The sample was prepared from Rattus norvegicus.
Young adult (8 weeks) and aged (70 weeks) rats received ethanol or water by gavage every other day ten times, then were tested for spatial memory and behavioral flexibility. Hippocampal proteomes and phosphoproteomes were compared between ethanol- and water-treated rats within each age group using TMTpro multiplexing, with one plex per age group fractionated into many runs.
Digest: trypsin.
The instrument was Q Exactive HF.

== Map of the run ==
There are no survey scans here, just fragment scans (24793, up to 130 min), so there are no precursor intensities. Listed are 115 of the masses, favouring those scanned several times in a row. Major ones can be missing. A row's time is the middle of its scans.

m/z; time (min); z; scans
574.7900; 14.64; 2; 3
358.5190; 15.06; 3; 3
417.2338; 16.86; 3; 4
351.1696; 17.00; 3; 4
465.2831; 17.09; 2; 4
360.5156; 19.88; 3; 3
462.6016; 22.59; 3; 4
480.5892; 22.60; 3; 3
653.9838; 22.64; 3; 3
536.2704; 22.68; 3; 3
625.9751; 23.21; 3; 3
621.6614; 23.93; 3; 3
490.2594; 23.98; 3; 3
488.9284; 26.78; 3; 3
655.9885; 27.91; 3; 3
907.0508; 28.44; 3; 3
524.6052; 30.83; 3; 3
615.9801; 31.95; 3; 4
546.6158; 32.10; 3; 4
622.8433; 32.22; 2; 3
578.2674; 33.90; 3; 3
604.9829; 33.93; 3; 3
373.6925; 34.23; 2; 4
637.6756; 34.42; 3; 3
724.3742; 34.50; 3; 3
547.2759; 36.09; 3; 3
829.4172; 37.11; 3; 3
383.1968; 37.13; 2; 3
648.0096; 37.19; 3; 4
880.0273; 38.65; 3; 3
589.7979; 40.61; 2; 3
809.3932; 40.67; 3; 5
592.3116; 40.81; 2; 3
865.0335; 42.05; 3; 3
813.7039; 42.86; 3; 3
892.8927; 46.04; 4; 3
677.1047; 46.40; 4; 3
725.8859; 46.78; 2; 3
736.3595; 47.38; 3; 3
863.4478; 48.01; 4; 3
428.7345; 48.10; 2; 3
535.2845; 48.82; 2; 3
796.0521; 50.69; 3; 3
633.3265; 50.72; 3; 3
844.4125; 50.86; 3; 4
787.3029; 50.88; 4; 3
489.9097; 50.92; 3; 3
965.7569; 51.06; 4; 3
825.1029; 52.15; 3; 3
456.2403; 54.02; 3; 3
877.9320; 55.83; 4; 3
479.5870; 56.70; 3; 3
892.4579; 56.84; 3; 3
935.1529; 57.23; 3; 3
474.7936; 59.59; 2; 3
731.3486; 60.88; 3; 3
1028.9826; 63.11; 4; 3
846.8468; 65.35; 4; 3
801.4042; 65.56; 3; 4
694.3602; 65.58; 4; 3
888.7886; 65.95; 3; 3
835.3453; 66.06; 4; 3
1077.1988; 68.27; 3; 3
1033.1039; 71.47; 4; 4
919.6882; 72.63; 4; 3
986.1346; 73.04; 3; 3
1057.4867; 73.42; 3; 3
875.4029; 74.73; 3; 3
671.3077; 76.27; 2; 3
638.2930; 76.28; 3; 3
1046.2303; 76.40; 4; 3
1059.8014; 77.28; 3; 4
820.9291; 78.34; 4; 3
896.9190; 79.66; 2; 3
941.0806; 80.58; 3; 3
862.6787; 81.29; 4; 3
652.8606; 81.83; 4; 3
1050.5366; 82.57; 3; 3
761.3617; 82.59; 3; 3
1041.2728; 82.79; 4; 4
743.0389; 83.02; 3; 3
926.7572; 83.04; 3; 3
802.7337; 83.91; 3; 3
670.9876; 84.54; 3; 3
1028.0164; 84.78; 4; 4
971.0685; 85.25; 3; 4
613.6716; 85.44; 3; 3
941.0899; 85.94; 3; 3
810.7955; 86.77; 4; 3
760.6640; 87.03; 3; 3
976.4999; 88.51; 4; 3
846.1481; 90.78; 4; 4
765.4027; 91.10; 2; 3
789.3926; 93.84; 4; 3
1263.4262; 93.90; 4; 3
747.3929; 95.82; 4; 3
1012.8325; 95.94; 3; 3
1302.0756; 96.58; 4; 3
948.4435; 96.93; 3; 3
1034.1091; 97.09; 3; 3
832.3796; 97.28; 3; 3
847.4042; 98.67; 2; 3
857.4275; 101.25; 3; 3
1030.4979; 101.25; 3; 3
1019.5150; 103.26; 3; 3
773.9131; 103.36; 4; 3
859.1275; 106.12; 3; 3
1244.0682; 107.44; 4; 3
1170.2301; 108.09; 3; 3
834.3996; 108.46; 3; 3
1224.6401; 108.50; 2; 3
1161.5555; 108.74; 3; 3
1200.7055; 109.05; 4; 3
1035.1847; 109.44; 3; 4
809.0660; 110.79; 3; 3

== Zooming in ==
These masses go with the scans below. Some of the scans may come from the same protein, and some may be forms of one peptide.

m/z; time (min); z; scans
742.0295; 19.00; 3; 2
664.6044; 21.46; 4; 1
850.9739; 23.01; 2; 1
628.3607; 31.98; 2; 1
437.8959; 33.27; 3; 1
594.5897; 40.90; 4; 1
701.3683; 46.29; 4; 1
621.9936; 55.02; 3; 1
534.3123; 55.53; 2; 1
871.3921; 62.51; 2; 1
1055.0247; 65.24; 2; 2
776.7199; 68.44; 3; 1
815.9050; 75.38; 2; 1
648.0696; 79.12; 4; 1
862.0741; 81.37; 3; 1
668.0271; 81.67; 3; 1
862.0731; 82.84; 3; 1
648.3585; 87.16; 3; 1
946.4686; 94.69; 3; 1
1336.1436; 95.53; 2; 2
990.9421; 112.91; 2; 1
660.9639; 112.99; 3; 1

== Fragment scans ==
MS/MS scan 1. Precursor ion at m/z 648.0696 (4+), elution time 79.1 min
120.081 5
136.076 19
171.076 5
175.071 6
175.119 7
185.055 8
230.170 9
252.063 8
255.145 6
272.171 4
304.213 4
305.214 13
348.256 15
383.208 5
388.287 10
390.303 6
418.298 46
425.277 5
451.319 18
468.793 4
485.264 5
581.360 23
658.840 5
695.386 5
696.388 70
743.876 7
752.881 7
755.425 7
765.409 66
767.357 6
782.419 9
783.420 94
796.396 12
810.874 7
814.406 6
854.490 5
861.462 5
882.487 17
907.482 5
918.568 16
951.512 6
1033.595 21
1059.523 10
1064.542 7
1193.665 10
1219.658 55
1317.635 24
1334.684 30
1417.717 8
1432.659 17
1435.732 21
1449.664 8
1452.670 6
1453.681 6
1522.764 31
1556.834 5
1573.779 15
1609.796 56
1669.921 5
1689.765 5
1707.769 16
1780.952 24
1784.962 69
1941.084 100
Fragment assignments: 783.420 b4 | 696.388 b3 | 765.409 b4-H2O | 1609.796 y12-H3PO4 | 1219.658 y8-H3PO4 | 418.298 b1 | 1522.764 y11-H3PO4 | 1334.684 y9-H3PO4 | 1317.635 y8 | 581.360 b2 | 1033.595 y6-H3PO4 | 1435.732 y10-H3PO4 | 136.076 imm(Y) | 451.319 y1 | 882.487 b5 | 1432.659 y9 | 1707.769 y12 | 918.568 y5-H3PO4 | 305.214 whole tag | 810.874 y11²⁺ | 755.425 a4 | 767.357 y10²⁺ | 951.512 b6-H2O | 390.303 a1 | 175.071 internal-SS | 425.277 y4²⁺ | 854.490 a5 | 1689.765 y12-H2O | 304.213 y2²⁺
Shortlist:
* (tmtpro)-LYDSVSSTDGEDS(ph)LERK(tmtpro) | 99%

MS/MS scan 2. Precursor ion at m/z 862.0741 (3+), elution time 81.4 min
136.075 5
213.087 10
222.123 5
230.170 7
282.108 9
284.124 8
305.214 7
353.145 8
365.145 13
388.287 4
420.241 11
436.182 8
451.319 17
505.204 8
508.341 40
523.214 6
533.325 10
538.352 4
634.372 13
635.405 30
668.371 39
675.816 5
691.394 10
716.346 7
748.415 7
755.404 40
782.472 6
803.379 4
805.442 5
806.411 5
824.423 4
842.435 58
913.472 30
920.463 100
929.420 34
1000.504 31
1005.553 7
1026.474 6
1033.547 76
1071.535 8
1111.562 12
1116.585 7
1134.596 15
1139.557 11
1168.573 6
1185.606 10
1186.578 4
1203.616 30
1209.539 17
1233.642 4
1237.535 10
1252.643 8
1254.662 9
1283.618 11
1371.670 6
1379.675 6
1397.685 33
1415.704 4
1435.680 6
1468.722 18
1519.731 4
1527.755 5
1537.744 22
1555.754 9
Fragment assignments: 920.463 b7 | 1033.547 b8 | 842.435 y5 | 508.341 y2 | 755.404 y4 | 668.371 y3 | 1000.504 y7 | 913.472 y6 | 1203.616 b10-H3PO4 | 451.319 y1 | 1134.596 b9 | 634.372 b3 | 420.241 b1 | 1283.618 y10 | 533.325 b2 | 213.087 internal-PD | 691.394 b4 | 284.124 internal-PDA | 1071.535 y8 | 748.415 b5 | 1116.585 b9-H2O | 1005.553 a8 | 305.214 whole tag | 805.442 b6 | 824.423 y5-H2O | 1415.704 b12-H3PO4 | 1186.578 y9
Shortlist:
* (tmtpro)-DLTGGGDLTS(ph)PDASASSC(cam)GK(tmtpro) | 99%

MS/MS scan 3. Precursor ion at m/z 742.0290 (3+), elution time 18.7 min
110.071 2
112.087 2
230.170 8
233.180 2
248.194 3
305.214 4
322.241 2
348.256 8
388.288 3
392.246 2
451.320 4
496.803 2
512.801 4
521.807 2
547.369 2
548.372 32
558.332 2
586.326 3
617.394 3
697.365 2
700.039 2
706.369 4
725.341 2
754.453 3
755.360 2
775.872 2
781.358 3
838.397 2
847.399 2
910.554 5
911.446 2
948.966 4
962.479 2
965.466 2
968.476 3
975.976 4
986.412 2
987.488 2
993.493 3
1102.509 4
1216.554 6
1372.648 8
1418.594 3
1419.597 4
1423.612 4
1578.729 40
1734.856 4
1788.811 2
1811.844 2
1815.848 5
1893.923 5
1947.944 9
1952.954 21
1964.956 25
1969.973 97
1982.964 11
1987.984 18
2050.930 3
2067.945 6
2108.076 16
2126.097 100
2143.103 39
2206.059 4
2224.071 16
Fragment assignments: 1578.729 b12-H3PO4 | 548.372 y2 | 2224.071 parent | 1372.648 b10 | 1216.554 b9 | 910.554 y5-H3PO4 | 305.214 whole tag | 1102.509 b8 | 706.369 y10-H3PO4²⁺ | 1734.856 y13-H3PO4 | 451.320 y1 | 512.801 y6-H3PO4²⁺ | 586.326 b3 | 617.394 y3-H3PO4 | 754.453 y4-H3PO4 | 110.071 imm(H) | 987.488 b7 | 392.246 b1 | 755.360 b11²⁺ | 838.397 b13-H3PO4²⁺ | 558.332 a3 | 112.087 imm(R-NH3) | 697.365 b4-H2O
Shortlist:
* (tmtpro)-SGHESGQN(deam)NRHS(ph)PK(tmtpro) | 85%

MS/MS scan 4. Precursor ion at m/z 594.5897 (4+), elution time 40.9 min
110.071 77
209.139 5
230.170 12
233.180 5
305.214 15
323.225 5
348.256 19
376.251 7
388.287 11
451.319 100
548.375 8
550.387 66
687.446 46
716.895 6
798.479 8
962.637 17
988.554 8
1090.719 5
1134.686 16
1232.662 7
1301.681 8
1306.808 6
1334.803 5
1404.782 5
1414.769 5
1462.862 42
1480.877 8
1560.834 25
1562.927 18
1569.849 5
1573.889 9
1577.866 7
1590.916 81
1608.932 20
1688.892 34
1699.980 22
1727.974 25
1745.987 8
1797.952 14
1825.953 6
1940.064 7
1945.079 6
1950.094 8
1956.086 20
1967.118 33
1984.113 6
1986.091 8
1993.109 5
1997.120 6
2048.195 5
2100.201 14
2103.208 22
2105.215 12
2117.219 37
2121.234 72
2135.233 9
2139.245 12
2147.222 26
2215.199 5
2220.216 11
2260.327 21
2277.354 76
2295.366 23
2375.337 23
Fragment assignments: 451.319 y1 | 1590.916 b9-H3PO4 | 110.071 imm(H) | 550.387 y2 | 687.446 y3 | 1462.862 b8-H3PO4 | 1688.892 b9 | 1727.974 b10-H3PO4 | 1560.834 b8 | 2375.337 parent | 962.637 b3-H3PO4 | 1134.686 b5-H3PO4 | 305.214 whole tag | 1797.952 a10 | 798.479 y4-NH3 | 1301.681 b6-H2O | 1232.662 b5 | 716.895 b7²⁺ | 1825.953 b10 | 1334.803 b7-H3PO4 | 1414.769 b7-H2O
Shortlist:
* (tmtpro)-RK(tmtpro)S(ph)GDSIQQHVK(tmtpro) | 99%

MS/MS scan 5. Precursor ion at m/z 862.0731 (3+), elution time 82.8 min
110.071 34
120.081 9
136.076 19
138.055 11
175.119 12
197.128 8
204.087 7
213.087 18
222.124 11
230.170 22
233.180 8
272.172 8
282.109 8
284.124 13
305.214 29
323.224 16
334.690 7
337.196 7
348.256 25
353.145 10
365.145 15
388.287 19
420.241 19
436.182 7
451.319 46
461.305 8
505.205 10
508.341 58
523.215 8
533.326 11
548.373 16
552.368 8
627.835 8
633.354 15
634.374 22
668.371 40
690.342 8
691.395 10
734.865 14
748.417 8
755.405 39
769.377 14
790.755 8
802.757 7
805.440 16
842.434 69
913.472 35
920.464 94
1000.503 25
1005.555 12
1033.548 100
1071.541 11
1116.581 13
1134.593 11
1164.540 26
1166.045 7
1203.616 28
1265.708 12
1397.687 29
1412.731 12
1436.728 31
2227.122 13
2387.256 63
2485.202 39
Same precursor as scan 2. Shared peaks include scan 2's y1, y2, y3, y4, y5, y6, y7 and y8.
Fragment assignments: 1033.548 b8 | 920.464 b7 | 842.434 y5 | 508.341 y2 | 451.319 y1 | 668.371 y3 | 755.405 y4 | 913.472 y6 | 305.214 whole tag | 1203.616 b10-H3PO4 | 1000.503 y7 | 634.374 b3 | 420.241 b1 | 213.087 internal-PD | 805.440 b6 | 284.124 internal-PDA | 1116.581 b9-H2O | 1005.555 a8 | 1134.593 b9 | 533.326 b2 | 1071.541 y8 | 691.395 b4 | 748.417 b5 | 334.690 y3²⁺
Shortlist:
* (tmtpro)-DLTGGGDLTS(ph)PDASASSC(cam)GK(tmtpro) | 98%

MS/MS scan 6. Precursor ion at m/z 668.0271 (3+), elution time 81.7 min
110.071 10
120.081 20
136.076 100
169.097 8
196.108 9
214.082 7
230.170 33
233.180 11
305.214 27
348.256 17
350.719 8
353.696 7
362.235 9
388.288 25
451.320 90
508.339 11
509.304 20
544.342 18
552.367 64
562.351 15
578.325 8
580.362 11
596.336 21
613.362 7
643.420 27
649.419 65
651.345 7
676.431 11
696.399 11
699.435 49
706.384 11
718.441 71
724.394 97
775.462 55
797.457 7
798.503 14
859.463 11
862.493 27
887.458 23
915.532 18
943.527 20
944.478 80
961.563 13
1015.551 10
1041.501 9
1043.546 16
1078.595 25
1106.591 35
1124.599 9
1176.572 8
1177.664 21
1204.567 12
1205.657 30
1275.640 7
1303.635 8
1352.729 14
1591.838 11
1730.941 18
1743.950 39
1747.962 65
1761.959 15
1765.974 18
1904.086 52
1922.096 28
Fragment assignments: 136.076 imm(Y) | 451.320 y1 | 552.367 y2 | 699.435 y3 | 1106.591 b7-H3PO4 | 1205.657 b8-H3PO4 | 305.214 whole tag | 643.420 b3-H3PO4 | 120.081 imm(F) | 943.527 b6-H3PO4 | 798.503 y4 | 1352.729 b9-H3PO4 | 961.563 y5 | 1204.567 b7 | 1041.501 b6 | 1303.635 b8 | 1176.572 a7 | 1275.640 a8
Shortlist:
* (tmtpro)-RLS(ph)GNEYVFTK(tmtpro) | 99%

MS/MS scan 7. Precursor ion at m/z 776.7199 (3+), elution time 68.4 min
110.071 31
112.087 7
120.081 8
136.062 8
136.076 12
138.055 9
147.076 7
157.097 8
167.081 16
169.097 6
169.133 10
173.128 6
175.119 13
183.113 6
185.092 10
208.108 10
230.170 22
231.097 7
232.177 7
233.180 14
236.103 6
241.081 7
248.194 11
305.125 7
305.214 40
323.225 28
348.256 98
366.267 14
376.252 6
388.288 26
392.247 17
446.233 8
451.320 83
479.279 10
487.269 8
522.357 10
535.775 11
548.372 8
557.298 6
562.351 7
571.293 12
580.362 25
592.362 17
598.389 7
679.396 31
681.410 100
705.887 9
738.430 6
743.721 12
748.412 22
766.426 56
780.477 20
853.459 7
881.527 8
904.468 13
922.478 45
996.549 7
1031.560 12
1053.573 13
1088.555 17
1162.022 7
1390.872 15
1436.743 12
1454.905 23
Fragment assignments: 681.410 y3 | 451.320 y1 | 766.426 b5 | 922.478 b7-H3PO4 | 305.214 whole tag | 679.396 b4 | 580.362 y2 | 748.412 b5-H2O | 780.477 y4 | 592.362 b3 | 392.247 b1 | 167.081 internal-PS-H2O | 1053.573 y7 | 185.092 internal-PS | 479.279 b2 | 881.527 y5 | 157.097 internal-PS-CO | 562.351 y2-H2O | 996.549 y6 | 853.459 b6 | 231.097 internal-TE | 738.430 a5
Shortlist:
* (tmtpro)-SSLSSSS(ph)PSAGDTVTEK(tmtpro) | 95%

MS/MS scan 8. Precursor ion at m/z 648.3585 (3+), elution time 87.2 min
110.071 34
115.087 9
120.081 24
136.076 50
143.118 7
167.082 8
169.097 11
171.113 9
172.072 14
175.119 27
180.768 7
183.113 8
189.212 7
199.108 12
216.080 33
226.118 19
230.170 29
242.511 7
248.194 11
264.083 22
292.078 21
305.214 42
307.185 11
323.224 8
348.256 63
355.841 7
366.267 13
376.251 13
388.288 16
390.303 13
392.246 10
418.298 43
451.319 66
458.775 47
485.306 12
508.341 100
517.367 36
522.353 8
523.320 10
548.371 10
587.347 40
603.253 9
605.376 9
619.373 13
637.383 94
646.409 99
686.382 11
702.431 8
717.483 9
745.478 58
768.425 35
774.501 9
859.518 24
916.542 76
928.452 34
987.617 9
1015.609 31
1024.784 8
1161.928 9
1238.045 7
Fragment assignments: 508.341 y2 | 646.409 b3 | 637.383 y3 | 916.542 b6 | 451.319 y1 | 745.478 b4 | 418.298 b1 | 305.214 whole tag | 517.367 b2 | 768.425 y4 | 928.452 y5 | 1015.609 b7 | 859.518 b5 | 264.083 internal-C(cam)M-CO | 292.078 internal-C(cam)M | 172.072 internal-NG | 390.303 a1 | 619.373 y3-H2O | 717.483 a4 | 987.617 a7
Shortlist:
* (tmtpro)-IVEVNGVC(cam)MEGK(tmtpro) | 99%

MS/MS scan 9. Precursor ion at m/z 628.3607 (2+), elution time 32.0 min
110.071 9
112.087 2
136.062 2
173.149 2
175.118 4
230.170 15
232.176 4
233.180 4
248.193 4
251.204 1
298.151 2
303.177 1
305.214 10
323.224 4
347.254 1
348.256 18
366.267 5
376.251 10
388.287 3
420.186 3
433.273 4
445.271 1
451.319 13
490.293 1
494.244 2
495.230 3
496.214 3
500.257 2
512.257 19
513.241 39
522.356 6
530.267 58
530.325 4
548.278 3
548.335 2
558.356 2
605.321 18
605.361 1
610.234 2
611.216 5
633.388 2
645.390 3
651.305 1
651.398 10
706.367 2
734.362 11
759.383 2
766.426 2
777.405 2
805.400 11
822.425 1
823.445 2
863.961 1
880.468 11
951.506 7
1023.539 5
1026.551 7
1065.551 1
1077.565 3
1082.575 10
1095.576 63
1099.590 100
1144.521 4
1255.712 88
Fragment assignments: 1255.712 parent | 348.256 a1 | 605.321 b4 | 451.319 y1 | 734.362 b5 | 880.468 y6 | 805.400 b6 | 376.251 b1 | 651.398 y3 | 305.214 whole tag | 522.356 y2 | 433.273 b2 | 766.426 y4 | 823.445 y5 | 633.388 y3-H2O | 777.405 a6 | 706.367 a5 | 490.293 b3
Shortlist:
* (tmtpro)-AGGDEAK(tmtpro) | 99%

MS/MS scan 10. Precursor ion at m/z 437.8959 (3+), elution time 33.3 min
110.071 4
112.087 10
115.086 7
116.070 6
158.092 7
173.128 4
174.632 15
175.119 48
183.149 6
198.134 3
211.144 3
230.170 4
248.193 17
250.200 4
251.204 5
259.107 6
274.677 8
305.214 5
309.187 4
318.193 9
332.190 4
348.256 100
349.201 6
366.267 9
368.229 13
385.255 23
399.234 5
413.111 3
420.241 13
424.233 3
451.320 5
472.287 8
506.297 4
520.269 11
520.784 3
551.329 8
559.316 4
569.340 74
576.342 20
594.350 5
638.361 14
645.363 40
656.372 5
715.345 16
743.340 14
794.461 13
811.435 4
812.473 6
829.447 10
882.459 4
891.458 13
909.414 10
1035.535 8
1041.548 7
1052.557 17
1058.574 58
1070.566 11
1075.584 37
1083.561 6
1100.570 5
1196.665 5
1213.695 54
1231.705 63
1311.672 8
Fragment assignments: 569.340 y5 | 175.119 y1 | 645.363 b3-H3PO4 | 385.255 y3 | 576.342 b2 | 715.345 a3 | 638.361 y6-H3PO4 | 743.340 b3 | 420.241 b1 | 368.229 y3-NH3 | 794.461 y7-H3PO4 | 829.447 b5-H3PO4 | 909.414 b5-H2O | 112.087 imm(R-NH3) | 472.287 y4 | 551.329 y5-H2O | 1311.672 parent | 158.092 y1-NH3 | 305.214 whole tag | 559.316 b2-NH3
Shortlist:
* (tmtpro)-DRS(ph)PSPLR | 99%

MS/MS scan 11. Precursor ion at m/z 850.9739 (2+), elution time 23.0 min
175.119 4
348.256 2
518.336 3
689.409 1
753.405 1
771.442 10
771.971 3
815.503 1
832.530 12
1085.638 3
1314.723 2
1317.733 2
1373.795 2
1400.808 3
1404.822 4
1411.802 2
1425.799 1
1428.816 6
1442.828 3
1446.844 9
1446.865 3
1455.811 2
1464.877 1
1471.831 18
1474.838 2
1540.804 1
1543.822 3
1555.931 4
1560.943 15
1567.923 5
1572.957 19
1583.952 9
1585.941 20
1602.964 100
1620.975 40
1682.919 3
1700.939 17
Fragment assignments: 1700.939 parent | 832.530 y4 | 771.442 b5-H3PO4 | 175.119 y1 | 518.336 b2 | 1085.638 y7-H3PO4 | 815.503 y4-NH3
Shortlist:
* (tmtpro)-GRPSS(ph)PQK(tmtpro)R | 80%
* (tmtpro)-GRPS(ph)SPQK(tmtpro)R | 10%

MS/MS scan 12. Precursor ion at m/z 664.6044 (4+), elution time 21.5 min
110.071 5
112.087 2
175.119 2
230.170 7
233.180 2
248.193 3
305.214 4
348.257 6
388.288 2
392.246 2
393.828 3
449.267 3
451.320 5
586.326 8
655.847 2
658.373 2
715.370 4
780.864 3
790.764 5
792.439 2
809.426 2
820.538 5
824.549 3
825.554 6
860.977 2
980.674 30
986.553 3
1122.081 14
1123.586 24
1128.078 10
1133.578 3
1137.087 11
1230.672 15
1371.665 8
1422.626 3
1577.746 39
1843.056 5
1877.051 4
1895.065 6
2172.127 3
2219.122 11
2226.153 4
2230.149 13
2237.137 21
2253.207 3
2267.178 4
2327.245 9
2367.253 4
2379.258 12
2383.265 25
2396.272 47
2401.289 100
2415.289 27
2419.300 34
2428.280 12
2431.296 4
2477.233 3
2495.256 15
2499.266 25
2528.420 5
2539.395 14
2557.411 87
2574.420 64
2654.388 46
Against scan 3, this peptide measures about 431.32 Da heavier. Recurring here: that scan's b1, b3 and y1.
Fragment assignments: 1577.746 b12-H3PO4 | 980.674 y3 | 586.326 b3 | 1371.665 b10 | 1843.056 y11-H3PO4 | 451.320 y1 | 110.071 imm(H) | 305.214 whole tag | 715.370 b4 | 449.267 b2 | 986.553 y12-H3PO4²⁺ | 112.087 imm(R-NH3) | 392.246 b1
Shortlist:
* (tmtpro)-SGHESGQNNRHS(ph)PK(tmtpro)K(tmtpro) | 95%

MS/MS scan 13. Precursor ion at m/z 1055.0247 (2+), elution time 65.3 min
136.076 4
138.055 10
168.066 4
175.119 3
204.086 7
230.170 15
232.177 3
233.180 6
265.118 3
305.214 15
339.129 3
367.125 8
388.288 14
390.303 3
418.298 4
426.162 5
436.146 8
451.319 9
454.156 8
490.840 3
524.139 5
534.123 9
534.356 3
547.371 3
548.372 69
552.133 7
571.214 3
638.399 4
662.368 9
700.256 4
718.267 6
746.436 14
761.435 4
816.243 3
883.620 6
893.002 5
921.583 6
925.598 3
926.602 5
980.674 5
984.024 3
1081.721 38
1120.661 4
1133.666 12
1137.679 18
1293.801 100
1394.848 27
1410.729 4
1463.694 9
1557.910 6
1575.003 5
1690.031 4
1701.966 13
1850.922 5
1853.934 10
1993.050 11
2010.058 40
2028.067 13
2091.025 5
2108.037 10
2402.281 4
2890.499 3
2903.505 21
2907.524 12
Fragment assignments: none
Shortlist: unidentified

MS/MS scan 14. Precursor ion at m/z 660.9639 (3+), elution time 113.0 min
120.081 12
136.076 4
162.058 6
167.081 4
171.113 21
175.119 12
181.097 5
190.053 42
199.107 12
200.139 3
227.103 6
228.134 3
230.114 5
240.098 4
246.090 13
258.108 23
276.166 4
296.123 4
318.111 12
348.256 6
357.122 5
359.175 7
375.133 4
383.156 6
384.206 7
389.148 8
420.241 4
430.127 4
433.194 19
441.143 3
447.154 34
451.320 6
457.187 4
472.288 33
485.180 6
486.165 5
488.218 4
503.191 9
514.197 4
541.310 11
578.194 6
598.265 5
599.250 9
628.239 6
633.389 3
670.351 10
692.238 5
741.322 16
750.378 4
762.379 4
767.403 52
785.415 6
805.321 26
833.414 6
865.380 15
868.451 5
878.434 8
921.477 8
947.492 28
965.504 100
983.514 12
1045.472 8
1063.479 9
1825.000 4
Fragment assignments: 965.504 y9-H3PO4 | 767.403 y7-H3PO4 | 190.053 b1 | 447.154 b3 | 472.288 y4 | 805.321 b6 | 258.108 internal-QE | 171.113 internal-PT-CO | 433.194 y7²⁺ | 741.322 b6-CH4SO | 865.380 y7 | 246.090 internal-MN | 318.111 b2 | 175.119 y1 | 199.107 internal-PT | 541.310 y5-H3PO4 | 670.351 y6-H3PO4 | 1063.479 y9 | 503.191 internal-QEMN | 389.148 internal-QEM | 1045.472 y9-H2O | 384.206 y7-H3PO4²⁺ | 359.175 internal-MNL | 628.239 b5-CH4SO | 578.194 b4 | 383.156 b3-CH4SO | 227.103 internal-PE | 162.058 a1 | 230.114 internal-QE-CO | 692.238 b5 | 181.097 internal-PT-H2O | 357.122 internal-EMN-H2O | 868.451 y8-H3PO4 | 276.166 y2 | 488.218 internal-EMNL | 375.133 internal-EMN | 240.098 internal-QE-H2O | 430.127 b3-NH3 | 514.197 b4-CH4SO | 228.134 y4-NH3²⁺
Shortlist:
* (ac)-M(ox)QEMNLLPTPES(ph)PVTR | 99%

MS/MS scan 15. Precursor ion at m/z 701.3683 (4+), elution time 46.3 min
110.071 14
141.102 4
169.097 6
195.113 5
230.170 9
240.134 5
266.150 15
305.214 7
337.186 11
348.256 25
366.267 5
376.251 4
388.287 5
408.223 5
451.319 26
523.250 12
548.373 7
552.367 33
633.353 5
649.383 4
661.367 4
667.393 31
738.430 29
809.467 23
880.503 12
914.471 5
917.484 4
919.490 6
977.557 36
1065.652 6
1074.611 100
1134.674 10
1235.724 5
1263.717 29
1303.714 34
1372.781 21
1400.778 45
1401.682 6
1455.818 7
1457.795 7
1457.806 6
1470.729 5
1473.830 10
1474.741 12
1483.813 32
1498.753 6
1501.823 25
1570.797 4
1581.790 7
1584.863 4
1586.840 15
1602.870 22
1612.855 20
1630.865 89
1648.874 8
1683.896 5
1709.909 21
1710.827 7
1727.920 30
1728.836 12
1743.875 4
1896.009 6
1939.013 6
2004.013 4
Fragment assignments: 1074.611 y8 | 1630.865 b9-H3PO4 | 1400.778 b7-H3PO4 | 977.557 y7 | 552.367 y2 | 667.393 y3 | 1727.920 b10-H3PO4 | 1263.717 b6-H3PO4 | 738.430 y4 | 451.319 y1 | 1501.823 b8-H3PO4 | 348.256 a1 | 809.467 y5 | 266.150 internal-PPA | 110.071 imm(H) | 1728.836 b9 | 880.503 y6 | 523.250 internal-PPAAAD | 337.186 internal-PPAA | 1134.674 b5-H3PO4 | 1710.827 b9-H2O | 305.214 whole tag | 1581.790 b8-H2O | 1498.753 b7 | 169.097 internal-PA | 1896.009 b12-H3PO4 | 1065.652 b4 | 408.223 internal-PPAAA | 240.134 internal-PAA | 633.353 b3 | 195.113 internal-PP | 1570.797 y12 | 649.383 y3-H2O | 376.251 b1 | 141.102 internal-PA-CO
Shortlist:
* (tmtpro)-AQEK(tmtpro)S(ph)EHTEPPAAADTK(tmtpro) | 99%

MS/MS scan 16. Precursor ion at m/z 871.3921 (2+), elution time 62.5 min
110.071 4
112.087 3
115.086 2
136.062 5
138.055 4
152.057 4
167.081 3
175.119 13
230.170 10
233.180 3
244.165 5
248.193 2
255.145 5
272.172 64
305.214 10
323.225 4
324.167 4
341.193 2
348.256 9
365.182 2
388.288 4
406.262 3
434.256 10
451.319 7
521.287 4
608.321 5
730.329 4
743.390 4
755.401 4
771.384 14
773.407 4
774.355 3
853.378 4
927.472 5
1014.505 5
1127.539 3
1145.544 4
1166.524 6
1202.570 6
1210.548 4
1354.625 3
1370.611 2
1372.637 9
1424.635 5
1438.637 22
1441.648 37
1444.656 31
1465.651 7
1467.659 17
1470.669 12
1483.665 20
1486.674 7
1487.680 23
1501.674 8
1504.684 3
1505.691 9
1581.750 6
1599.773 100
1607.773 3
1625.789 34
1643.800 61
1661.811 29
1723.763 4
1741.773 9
Fragment assignments: 272.172 y2 | 771.384 b4 | 175.119 y1 | 434.256 b1 | 305.214 whole tag | 1741.773 parent | 1372.637 b11-H3PO4 | 1202.570 b9 | 608.321 b3 | 255.145 y2-NH3 | 1014.505 b7 | 927.472 b6 | 521.287 b2 | 1145.544 b8 | 743.390 a4 | 1210.548 y12-H3PO4 | 406.262 a1 | 112.087 imm(R-NH3) | 1127.539 b8-H2O | 774.355 y8-H3PO4 | 341.193 y3-H3PO4
Shortlist:
* (tmtpro)-ESSYVGSMGTS(ph)PR | 98%

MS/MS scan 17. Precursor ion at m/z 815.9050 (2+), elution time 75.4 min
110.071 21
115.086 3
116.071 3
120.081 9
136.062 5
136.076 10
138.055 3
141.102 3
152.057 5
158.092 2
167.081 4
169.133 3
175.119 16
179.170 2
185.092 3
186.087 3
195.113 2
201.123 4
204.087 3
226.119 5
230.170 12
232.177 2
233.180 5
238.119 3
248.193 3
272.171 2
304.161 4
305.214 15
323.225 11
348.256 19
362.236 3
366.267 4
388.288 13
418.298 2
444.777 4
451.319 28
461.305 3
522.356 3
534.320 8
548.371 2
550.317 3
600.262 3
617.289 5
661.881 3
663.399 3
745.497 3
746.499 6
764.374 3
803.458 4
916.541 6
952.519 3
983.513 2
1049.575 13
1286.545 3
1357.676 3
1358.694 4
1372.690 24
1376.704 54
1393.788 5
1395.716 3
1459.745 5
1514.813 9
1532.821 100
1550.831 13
Fragment assignments: 175.119 y1 | 305.214 whole tag | 916.541 b7-H3PO4 | 617.289 y5 | 304.161 y2 | 803.458 b6-H3PO4 | 550.317 b3 | 362.236 b1 | 663.399 b4 | 600.262 y5-NH3 | 983.513 y9-H3PO4 | 158.092 y1-NH3
Shortlist:
* (tmtpro)-GTSLAS(ph)LPSEER | 90%

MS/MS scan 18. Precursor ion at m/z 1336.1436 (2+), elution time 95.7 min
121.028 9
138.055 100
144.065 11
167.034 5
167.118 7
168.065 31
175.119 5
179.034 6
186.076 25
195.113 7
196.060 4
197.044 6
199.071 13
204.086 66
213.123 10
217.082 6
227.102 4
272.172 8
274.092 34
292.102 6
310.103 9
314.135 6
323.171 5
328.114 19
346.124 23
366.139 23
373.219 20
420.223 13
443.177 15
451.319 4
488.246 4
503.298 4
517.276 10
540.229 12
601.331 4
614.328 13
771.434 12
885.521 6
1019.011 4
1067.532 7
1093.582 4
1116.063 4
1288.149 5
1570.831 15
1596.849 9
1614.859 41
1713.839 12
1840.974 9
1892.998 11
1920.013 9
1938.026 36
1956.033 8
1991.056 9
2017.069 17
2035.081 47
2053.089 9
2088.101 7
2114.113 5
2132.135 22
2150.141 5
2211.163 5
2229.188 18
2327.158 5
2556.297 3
Fragment assignments: 1614.859 y15-H3PO4 | 346.124 b3 | 373.219 y3 | 328.114 b3-H2O | 443.177 b4 | 614.328 internal-PPPPPQ | 420.223 internal-PPPQ | 199.071 b2-H2O | 771.434 y7 | 540.229 b5 | 517.276 internal-PPPPQ | 272.172 y2 | 217.082 b2 | 314.135 internal-SEP | 175.119 y1 | 323.171 internal-PPQ | 488.246 y4 | 601.331 y5
Shortlist:
* (ac)-SSEPPPPPQPPTHQTS(ph)IGLLDTPR | 50%
* (ac)-SSEPPPPPQPPTHQT(ph)SIGLLDTPR | 30%
* (ac)-SSEPPPPPQPPT(ph)HQTSIGLLDTPR | 5%

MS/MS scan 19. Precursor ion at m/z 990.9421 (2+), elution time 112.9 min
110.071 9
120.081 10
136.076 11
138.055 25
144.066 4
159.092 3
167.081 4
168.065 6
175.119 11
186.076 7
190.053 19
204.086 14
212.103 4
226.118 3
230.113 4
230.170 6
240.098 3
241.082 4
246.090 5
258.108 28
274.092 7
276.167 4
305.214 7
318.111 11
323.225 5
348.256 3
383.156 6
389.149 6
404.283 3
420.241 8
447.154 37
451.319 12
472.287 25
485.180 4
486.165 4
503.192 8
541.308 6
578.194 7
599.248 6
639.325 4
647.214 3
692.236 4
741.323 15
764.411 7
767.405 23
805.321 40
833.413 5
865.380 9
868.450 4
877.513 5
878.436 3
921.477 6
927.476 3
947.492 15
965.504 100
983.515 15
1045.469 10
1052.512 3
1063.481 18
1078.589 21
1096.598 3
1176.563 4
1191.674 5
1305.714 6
Same neutral mass as scan 14, at another charge and at about the same time. Shared peaks include scan 14's b4, b5, b6, y1, y2, y4, y7 and y9.
Fragment assignments: 965.504 y9-H3PO4 | 805.321 b6 | 447.154 b3 | 258.108 internal-QE | 472.287 y4 | 767.405 y7-H3PO4 | 1078.589 y10-H3PO4 | 190.053 b1 | 1063.481 y9 | 741.323 b6-CH4SO | 175.119 y1 | 318.111 b2 | 1045.469 y9-H2O | 865.380 y7 | 503.192 internal-QEMN | 578.194 b4 | 383.156 b3-CH4SO | 389.149 internal-QEM | 1305.714 y12-H3PO4 | 541.308 y5-H3PO4 | 1191.674 y11-H3PO4 | 246.090 internal-MN | 1176.563 y10 | 230.113 internal-QE-CO | 692.236 b5 | 868.450 y8-H3PO4 | 276.167 y2 | 1052.512 b9-CH4SO | 240.098 internal-QE-H2O
Shortlist:
* (ac)-M(ox)QEMNLLPTPES(ph)PVTR | 99%

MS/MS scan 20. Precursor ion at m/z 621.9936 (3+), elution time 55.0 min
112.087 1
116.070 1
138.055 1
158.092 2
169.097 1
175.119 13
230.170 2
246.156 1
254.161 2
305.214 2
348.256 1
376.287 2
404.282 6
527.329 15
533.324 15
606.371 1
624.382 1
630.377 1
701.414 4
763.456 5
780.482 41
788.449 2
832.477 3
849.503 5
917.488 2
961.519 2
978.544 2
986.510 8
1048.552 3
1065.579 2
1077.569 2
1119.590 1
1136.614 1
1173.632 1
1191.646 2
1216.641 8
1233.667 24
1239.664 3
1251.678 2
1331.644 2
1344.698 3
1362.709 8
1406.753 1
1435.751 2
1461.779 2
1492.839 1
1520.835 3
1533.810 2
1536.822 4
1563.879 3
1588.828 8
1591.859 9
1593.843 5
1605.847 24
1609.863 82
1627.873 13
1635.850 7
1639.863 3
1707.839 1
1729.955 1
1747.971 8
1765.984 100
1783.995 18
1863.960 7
Fragment assignments: 780.482 y7 | 1233.667 y12-H3PO4 | 527.329 y5 | 533.324 b2 | 175.119 y1 | 1362.709 y13-H3PO4 | 986.510 b7-H3PO4 | 1863.960 parent | 404.282 b1 | 763.456 y7-NH3 | 849.503 y8-H3PO4 | 701.414 b4 | 1520.835 b12-H3PO4 | 1239.664 b9-H3PO4 | 978.544 y9-H3PO4 | 1065.579 y10-H3PO4 | 158.092 y1-NH3 | 1331.644 y12 | 788.449 b5 | 305.214 whole tag | 917.488 b6 | 376.287 a1 | 606.371 internal-PRPALA | 112.087 imm(R-NH3) | 1136.614 y11-H3PO4 | 630.377 b3 | 246.156 y2
Shortlist:
* (tmtpro)-VEPASES(ph)PRPALAR | 99%

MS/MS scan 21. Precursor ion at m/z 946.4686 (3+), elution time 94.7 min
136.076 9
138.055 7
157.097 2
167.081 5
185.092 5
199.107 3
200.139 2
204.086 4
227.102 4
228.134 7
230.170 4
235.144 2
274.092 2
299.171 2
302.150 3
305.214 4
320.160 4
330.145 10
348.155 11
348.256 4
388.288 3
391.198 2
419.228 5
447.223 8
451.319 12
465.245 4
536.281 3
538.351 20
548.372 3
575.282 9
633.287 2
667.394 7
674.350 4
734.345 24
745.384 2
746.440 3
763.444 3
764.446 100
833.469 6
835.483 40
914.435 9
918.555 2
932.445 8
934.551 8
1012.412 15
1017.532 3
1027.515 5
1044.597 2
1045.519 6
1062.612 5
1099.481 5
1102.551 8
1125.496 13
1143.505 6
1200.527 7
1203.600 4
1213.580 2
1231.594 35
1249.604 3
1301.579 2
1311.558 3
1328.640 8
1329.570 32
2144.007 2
Fragment assignments: 764.446 y4 | 835.483 y5 | 1231.594 b9-H3PO4 | 1329.570 b9 | 734.345 b4-H3PO4 | 538.351 y2 | 1012.412 b6-H2O | 1125.496 b7-H2O | 451.319 y1 | 348.155 internal-PSY | 330.145 internal-PSY-H2O | 136.076 imm(Y) | 575.282 internal-PSYVQ | 1328.640 b10-H3PO4 | 1102.551 b8-H3PO4 | 932.445 b6-H3PO4 | 934.551 y6 | 447.223 internal-PSYV | 667.394 y3 | 228.134 internal-VQ | 1200.527 b8 | 1143.505 b7 | 167.081 internal-PS-H2O | 1062.612 y7 | 185.092 internal-PS | 227.102 internal-EP | 305.214 whole tag | 674.350 internal-PSYVQV | 465.245 b1 | 199.107 internal-PT | 536.281 b2 | 746.440 y4-H2O | 1311.558 b9-H2O | 157.097 internal-PS-CO | 200.139 internal-VQ-CO | 299.171 internal-QVA | 1301.579 a9 | 391.198 internal-YVQ | 1044.597 y7-H2O
Shortlist:
* (tmtpro)-C(cam)AES(ph)PTLGEPSYVQVAPESK(tmtpro) | 99%

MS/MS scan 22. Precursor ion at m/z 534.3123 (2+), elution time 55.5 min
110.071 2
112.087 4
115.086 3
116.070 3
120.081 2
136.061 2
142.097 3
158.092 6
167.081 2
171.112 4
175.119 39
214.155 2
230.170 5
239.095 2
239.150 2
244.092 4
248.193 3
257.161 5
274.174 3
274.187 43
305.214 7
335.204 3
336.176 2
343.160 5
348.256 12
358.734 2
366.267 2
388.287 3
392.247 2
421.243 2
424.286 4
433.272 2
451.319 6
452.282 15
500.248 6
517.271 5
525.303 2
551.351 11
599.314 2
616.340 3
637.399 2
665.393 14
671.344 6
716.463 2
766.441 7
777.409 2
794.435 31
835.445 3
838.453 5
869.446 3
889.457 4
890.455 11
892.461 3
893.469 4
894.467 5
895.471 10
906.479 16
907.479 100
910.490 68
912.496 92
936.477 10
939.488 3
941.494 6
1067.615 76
Fragment assignments: 1067.615 parent | 274.187 y2 | 175.119 y1 | 794.435 b5 | 452.282 b1 | 551.351 b2 | 305.214 whole tag | 766.441 a5 | 158.092 y1-NH3 | 500.248 y5-NH3 | 257.161 y2-NH3 | 343.160 internal-VAGD | 517.271 y5 | 112.087 imm(R-NH3) | 244.092 internal-AGD | 424.286 a1 | 616.340 y6 | 525.303 parent-H2O²⁺ | 120.081 imm(F) | 599.314 y6-NH3
Shortlist:
* (tmtpro)-FVAGDVR | 90%

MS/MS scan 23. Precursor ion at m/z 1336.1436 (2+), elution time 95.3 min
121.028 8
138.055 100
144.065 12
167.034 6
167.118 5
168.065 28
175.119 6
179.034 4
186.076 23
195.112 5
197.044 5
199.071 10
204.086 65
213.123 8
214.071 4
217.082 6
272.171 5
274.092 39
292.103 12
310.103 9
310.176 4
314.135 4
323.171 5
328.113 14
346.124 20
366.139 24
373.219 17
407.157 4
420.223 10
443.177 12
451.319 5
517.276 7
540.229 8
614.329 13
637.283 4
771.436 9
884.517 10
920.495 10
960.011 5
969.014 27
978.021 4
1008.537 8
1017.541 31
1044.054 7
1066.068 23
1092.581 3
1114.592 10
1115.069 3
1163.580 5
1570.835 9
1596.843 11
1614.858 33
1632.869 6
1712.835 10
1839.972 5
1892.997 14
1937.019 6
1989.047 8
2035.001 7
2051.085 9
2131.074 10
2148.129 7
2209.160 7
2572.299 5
Fragment assignments: 1614.858 y15-H3PO4 | 1017.541 y19-H3PO4²⁺ | 969.014 y18-H3PO4²⁺ | 1066.068 y20-H3PO4²⁺ | 346.124 b3 | 373.219 y3 | 328.113 b3-H2O | 614.329 internal-PPPPPQ | 443.177 b4 | 884.517 y8 | 420.223 internal-PPPQ | 1712.835 y15 | 199.071 b2-H2O | 920.495 y17-H3PO4²⁺ | 1114.592 y21-H3PO4²⁺ | 771.436 y7 | 540.229 b5 | 517.276 internal-PPPPQ | 2035.001 y18 | 217.082 b2 | 175.119 y1 | 1937.019 y18-H3PO4 | 272.171 y2 | 323.171 internal-PPQ | 1163.580 y21²⁺ | 1839.972 y17-H3PO4 | 637.283 b6 | 314.135 internal-SEP
Shortlist:
* (ac)-SSEPPPPPQPPTHQTS(ph)IGLLDTPR | 65%
* (ac)-SSEPPPPPQPPTHQT(ph)SIGLLDTPR | 25%
* (ac)-SSEPPPPPQPPT(ph)HQTSIGLLDTPR | 5%

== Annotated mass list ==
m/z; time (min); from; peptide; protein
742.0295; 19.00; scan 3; (tmtpro)-SGHESGQN(deam)NRHS(ph)PK(tmtpro); Ppp1r9a
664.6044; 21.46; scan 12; (tmtpro)-SGHESGQNNRHS(ph)PK(tmtpro)K(tmtpro); Ppp1r9a
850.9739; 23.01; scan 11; (tmtpro)-GRPSS(ph)PQK(tmtpro)R (site uncertain); Ppp1r9a
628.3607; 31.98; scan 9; (tmtpro)-AGGDEAK(tmtpro); Nherf1
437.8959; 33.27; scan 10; (tmtpro)-DRS(ph)PSPLR; Carhsp1
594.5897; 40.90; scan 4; (tmtpro)-RK(tmtpro)S(ph)GDSIQQHVK(tmtpro); Pde8b
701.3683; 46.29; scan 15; (tmtpro)-AQEK(tmtpro)S(ph)EHTEPPAAADTK(tmtpro); Nherf1
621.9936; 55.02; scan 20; (tmtpro)-VEPASES(ph)PRPALAR; Nherf1
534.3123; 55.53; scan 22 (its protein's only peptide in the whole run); (tmtpro)-FVAGDVR; Cd101 (rests on one peptide)
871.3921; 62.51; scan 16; (tmtpro)-ESSYVGSMGTS(ph)PR; Frmpd3
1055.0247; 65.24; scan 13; not assigned; -
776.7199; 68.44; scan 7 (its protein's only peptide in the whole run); (tmtpro)-SSLSSSS(ph)PSAGDTVTEK(tmtpro); Lrpprc (rests on one peptide)
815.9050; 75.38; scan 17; (tmtpro)-GTSLAS(ph)LPSEER; Ppp1r9a
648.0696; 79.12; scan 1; (tmtpro)-LYDSVSSTDGEDS(ph)LERK(tmtpro); Ppp1r9a
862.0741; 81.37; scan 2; (tmtpro)-DLTGGGDLTS(ph)PDASASSC(cam)GK(tmtpro); Ppp1r9a
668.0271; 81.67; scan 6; (tmtpro)-RLS(ph)GNEYVFTK(tmtpro); Pde8b
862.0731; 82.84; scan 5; (tmtpro)-DLTGGGDLTS(ph)PDASASSC(cam)GK(tmtpro); Ppp1r9a
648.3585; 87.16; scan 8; (tmtpro)-IVEVNGVC(cam)MEGK(tmtpro); Nherf1
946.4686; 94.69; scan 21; (tmtpro)-C(cam)AES(ph)PTLGEPSYVQVAPESK(tmtpro); Frmpd3
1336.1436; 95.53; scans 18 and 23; (ac)-SSEPPPPPQPPTHQTS(ph)IGLLDTPR (site uncertain); Carhsp1
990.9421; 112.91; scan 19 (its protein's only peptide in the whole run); (ac)-M(ox)QEMNLLPTPES(ph)PVTR; Psmc3 (rests on one peptide)
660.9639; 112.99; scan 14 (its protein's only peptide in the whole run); (ac)-M(ox)QEMNLLPTPES(ph)PVTR; Psmc3 (rests on one peptide)

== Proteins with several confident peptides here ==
- Scans 1, 2, 3, 5, 11, 12 and 17: 6 peptides of Neurabin-1 (Ppp1r9a, O35867). These scans cover residues 91-99, 149-163, 286-297, 363-382 and 904-920 of its 1095 residues.
- Scans 4 and 6: 2 peptides of Phosphodiesterase (Pde8b, A0A8I5ZTX5). These scans cover residues 349-360 and 515-525 of its 885 residues.
- Scans 8, 9, 15 and 20: 4 peptides of Na(+)/H(+) exchange regulatory cofactor NHE-RF1 (Nherf1, Q9JJ19). These scans cover residues 113-129, 196-207, 218-224 and 271-284 of its 356 residues.
- Scans 10, 18 and 23: 2 peptides of Calcium-regulated heat stable protein 1 (Carhsp1, Q9WU49). These scans cover residues 2-25 and 28-35 of its 147 residues.
- Scans 16 and 21: 2 peptides of FERM and PDZ domain-containing protein 4 (Frmpd3, A0A8I5ZZJ0). These scans cover residues 499-511 and 1444-1463 of its 1769 residues.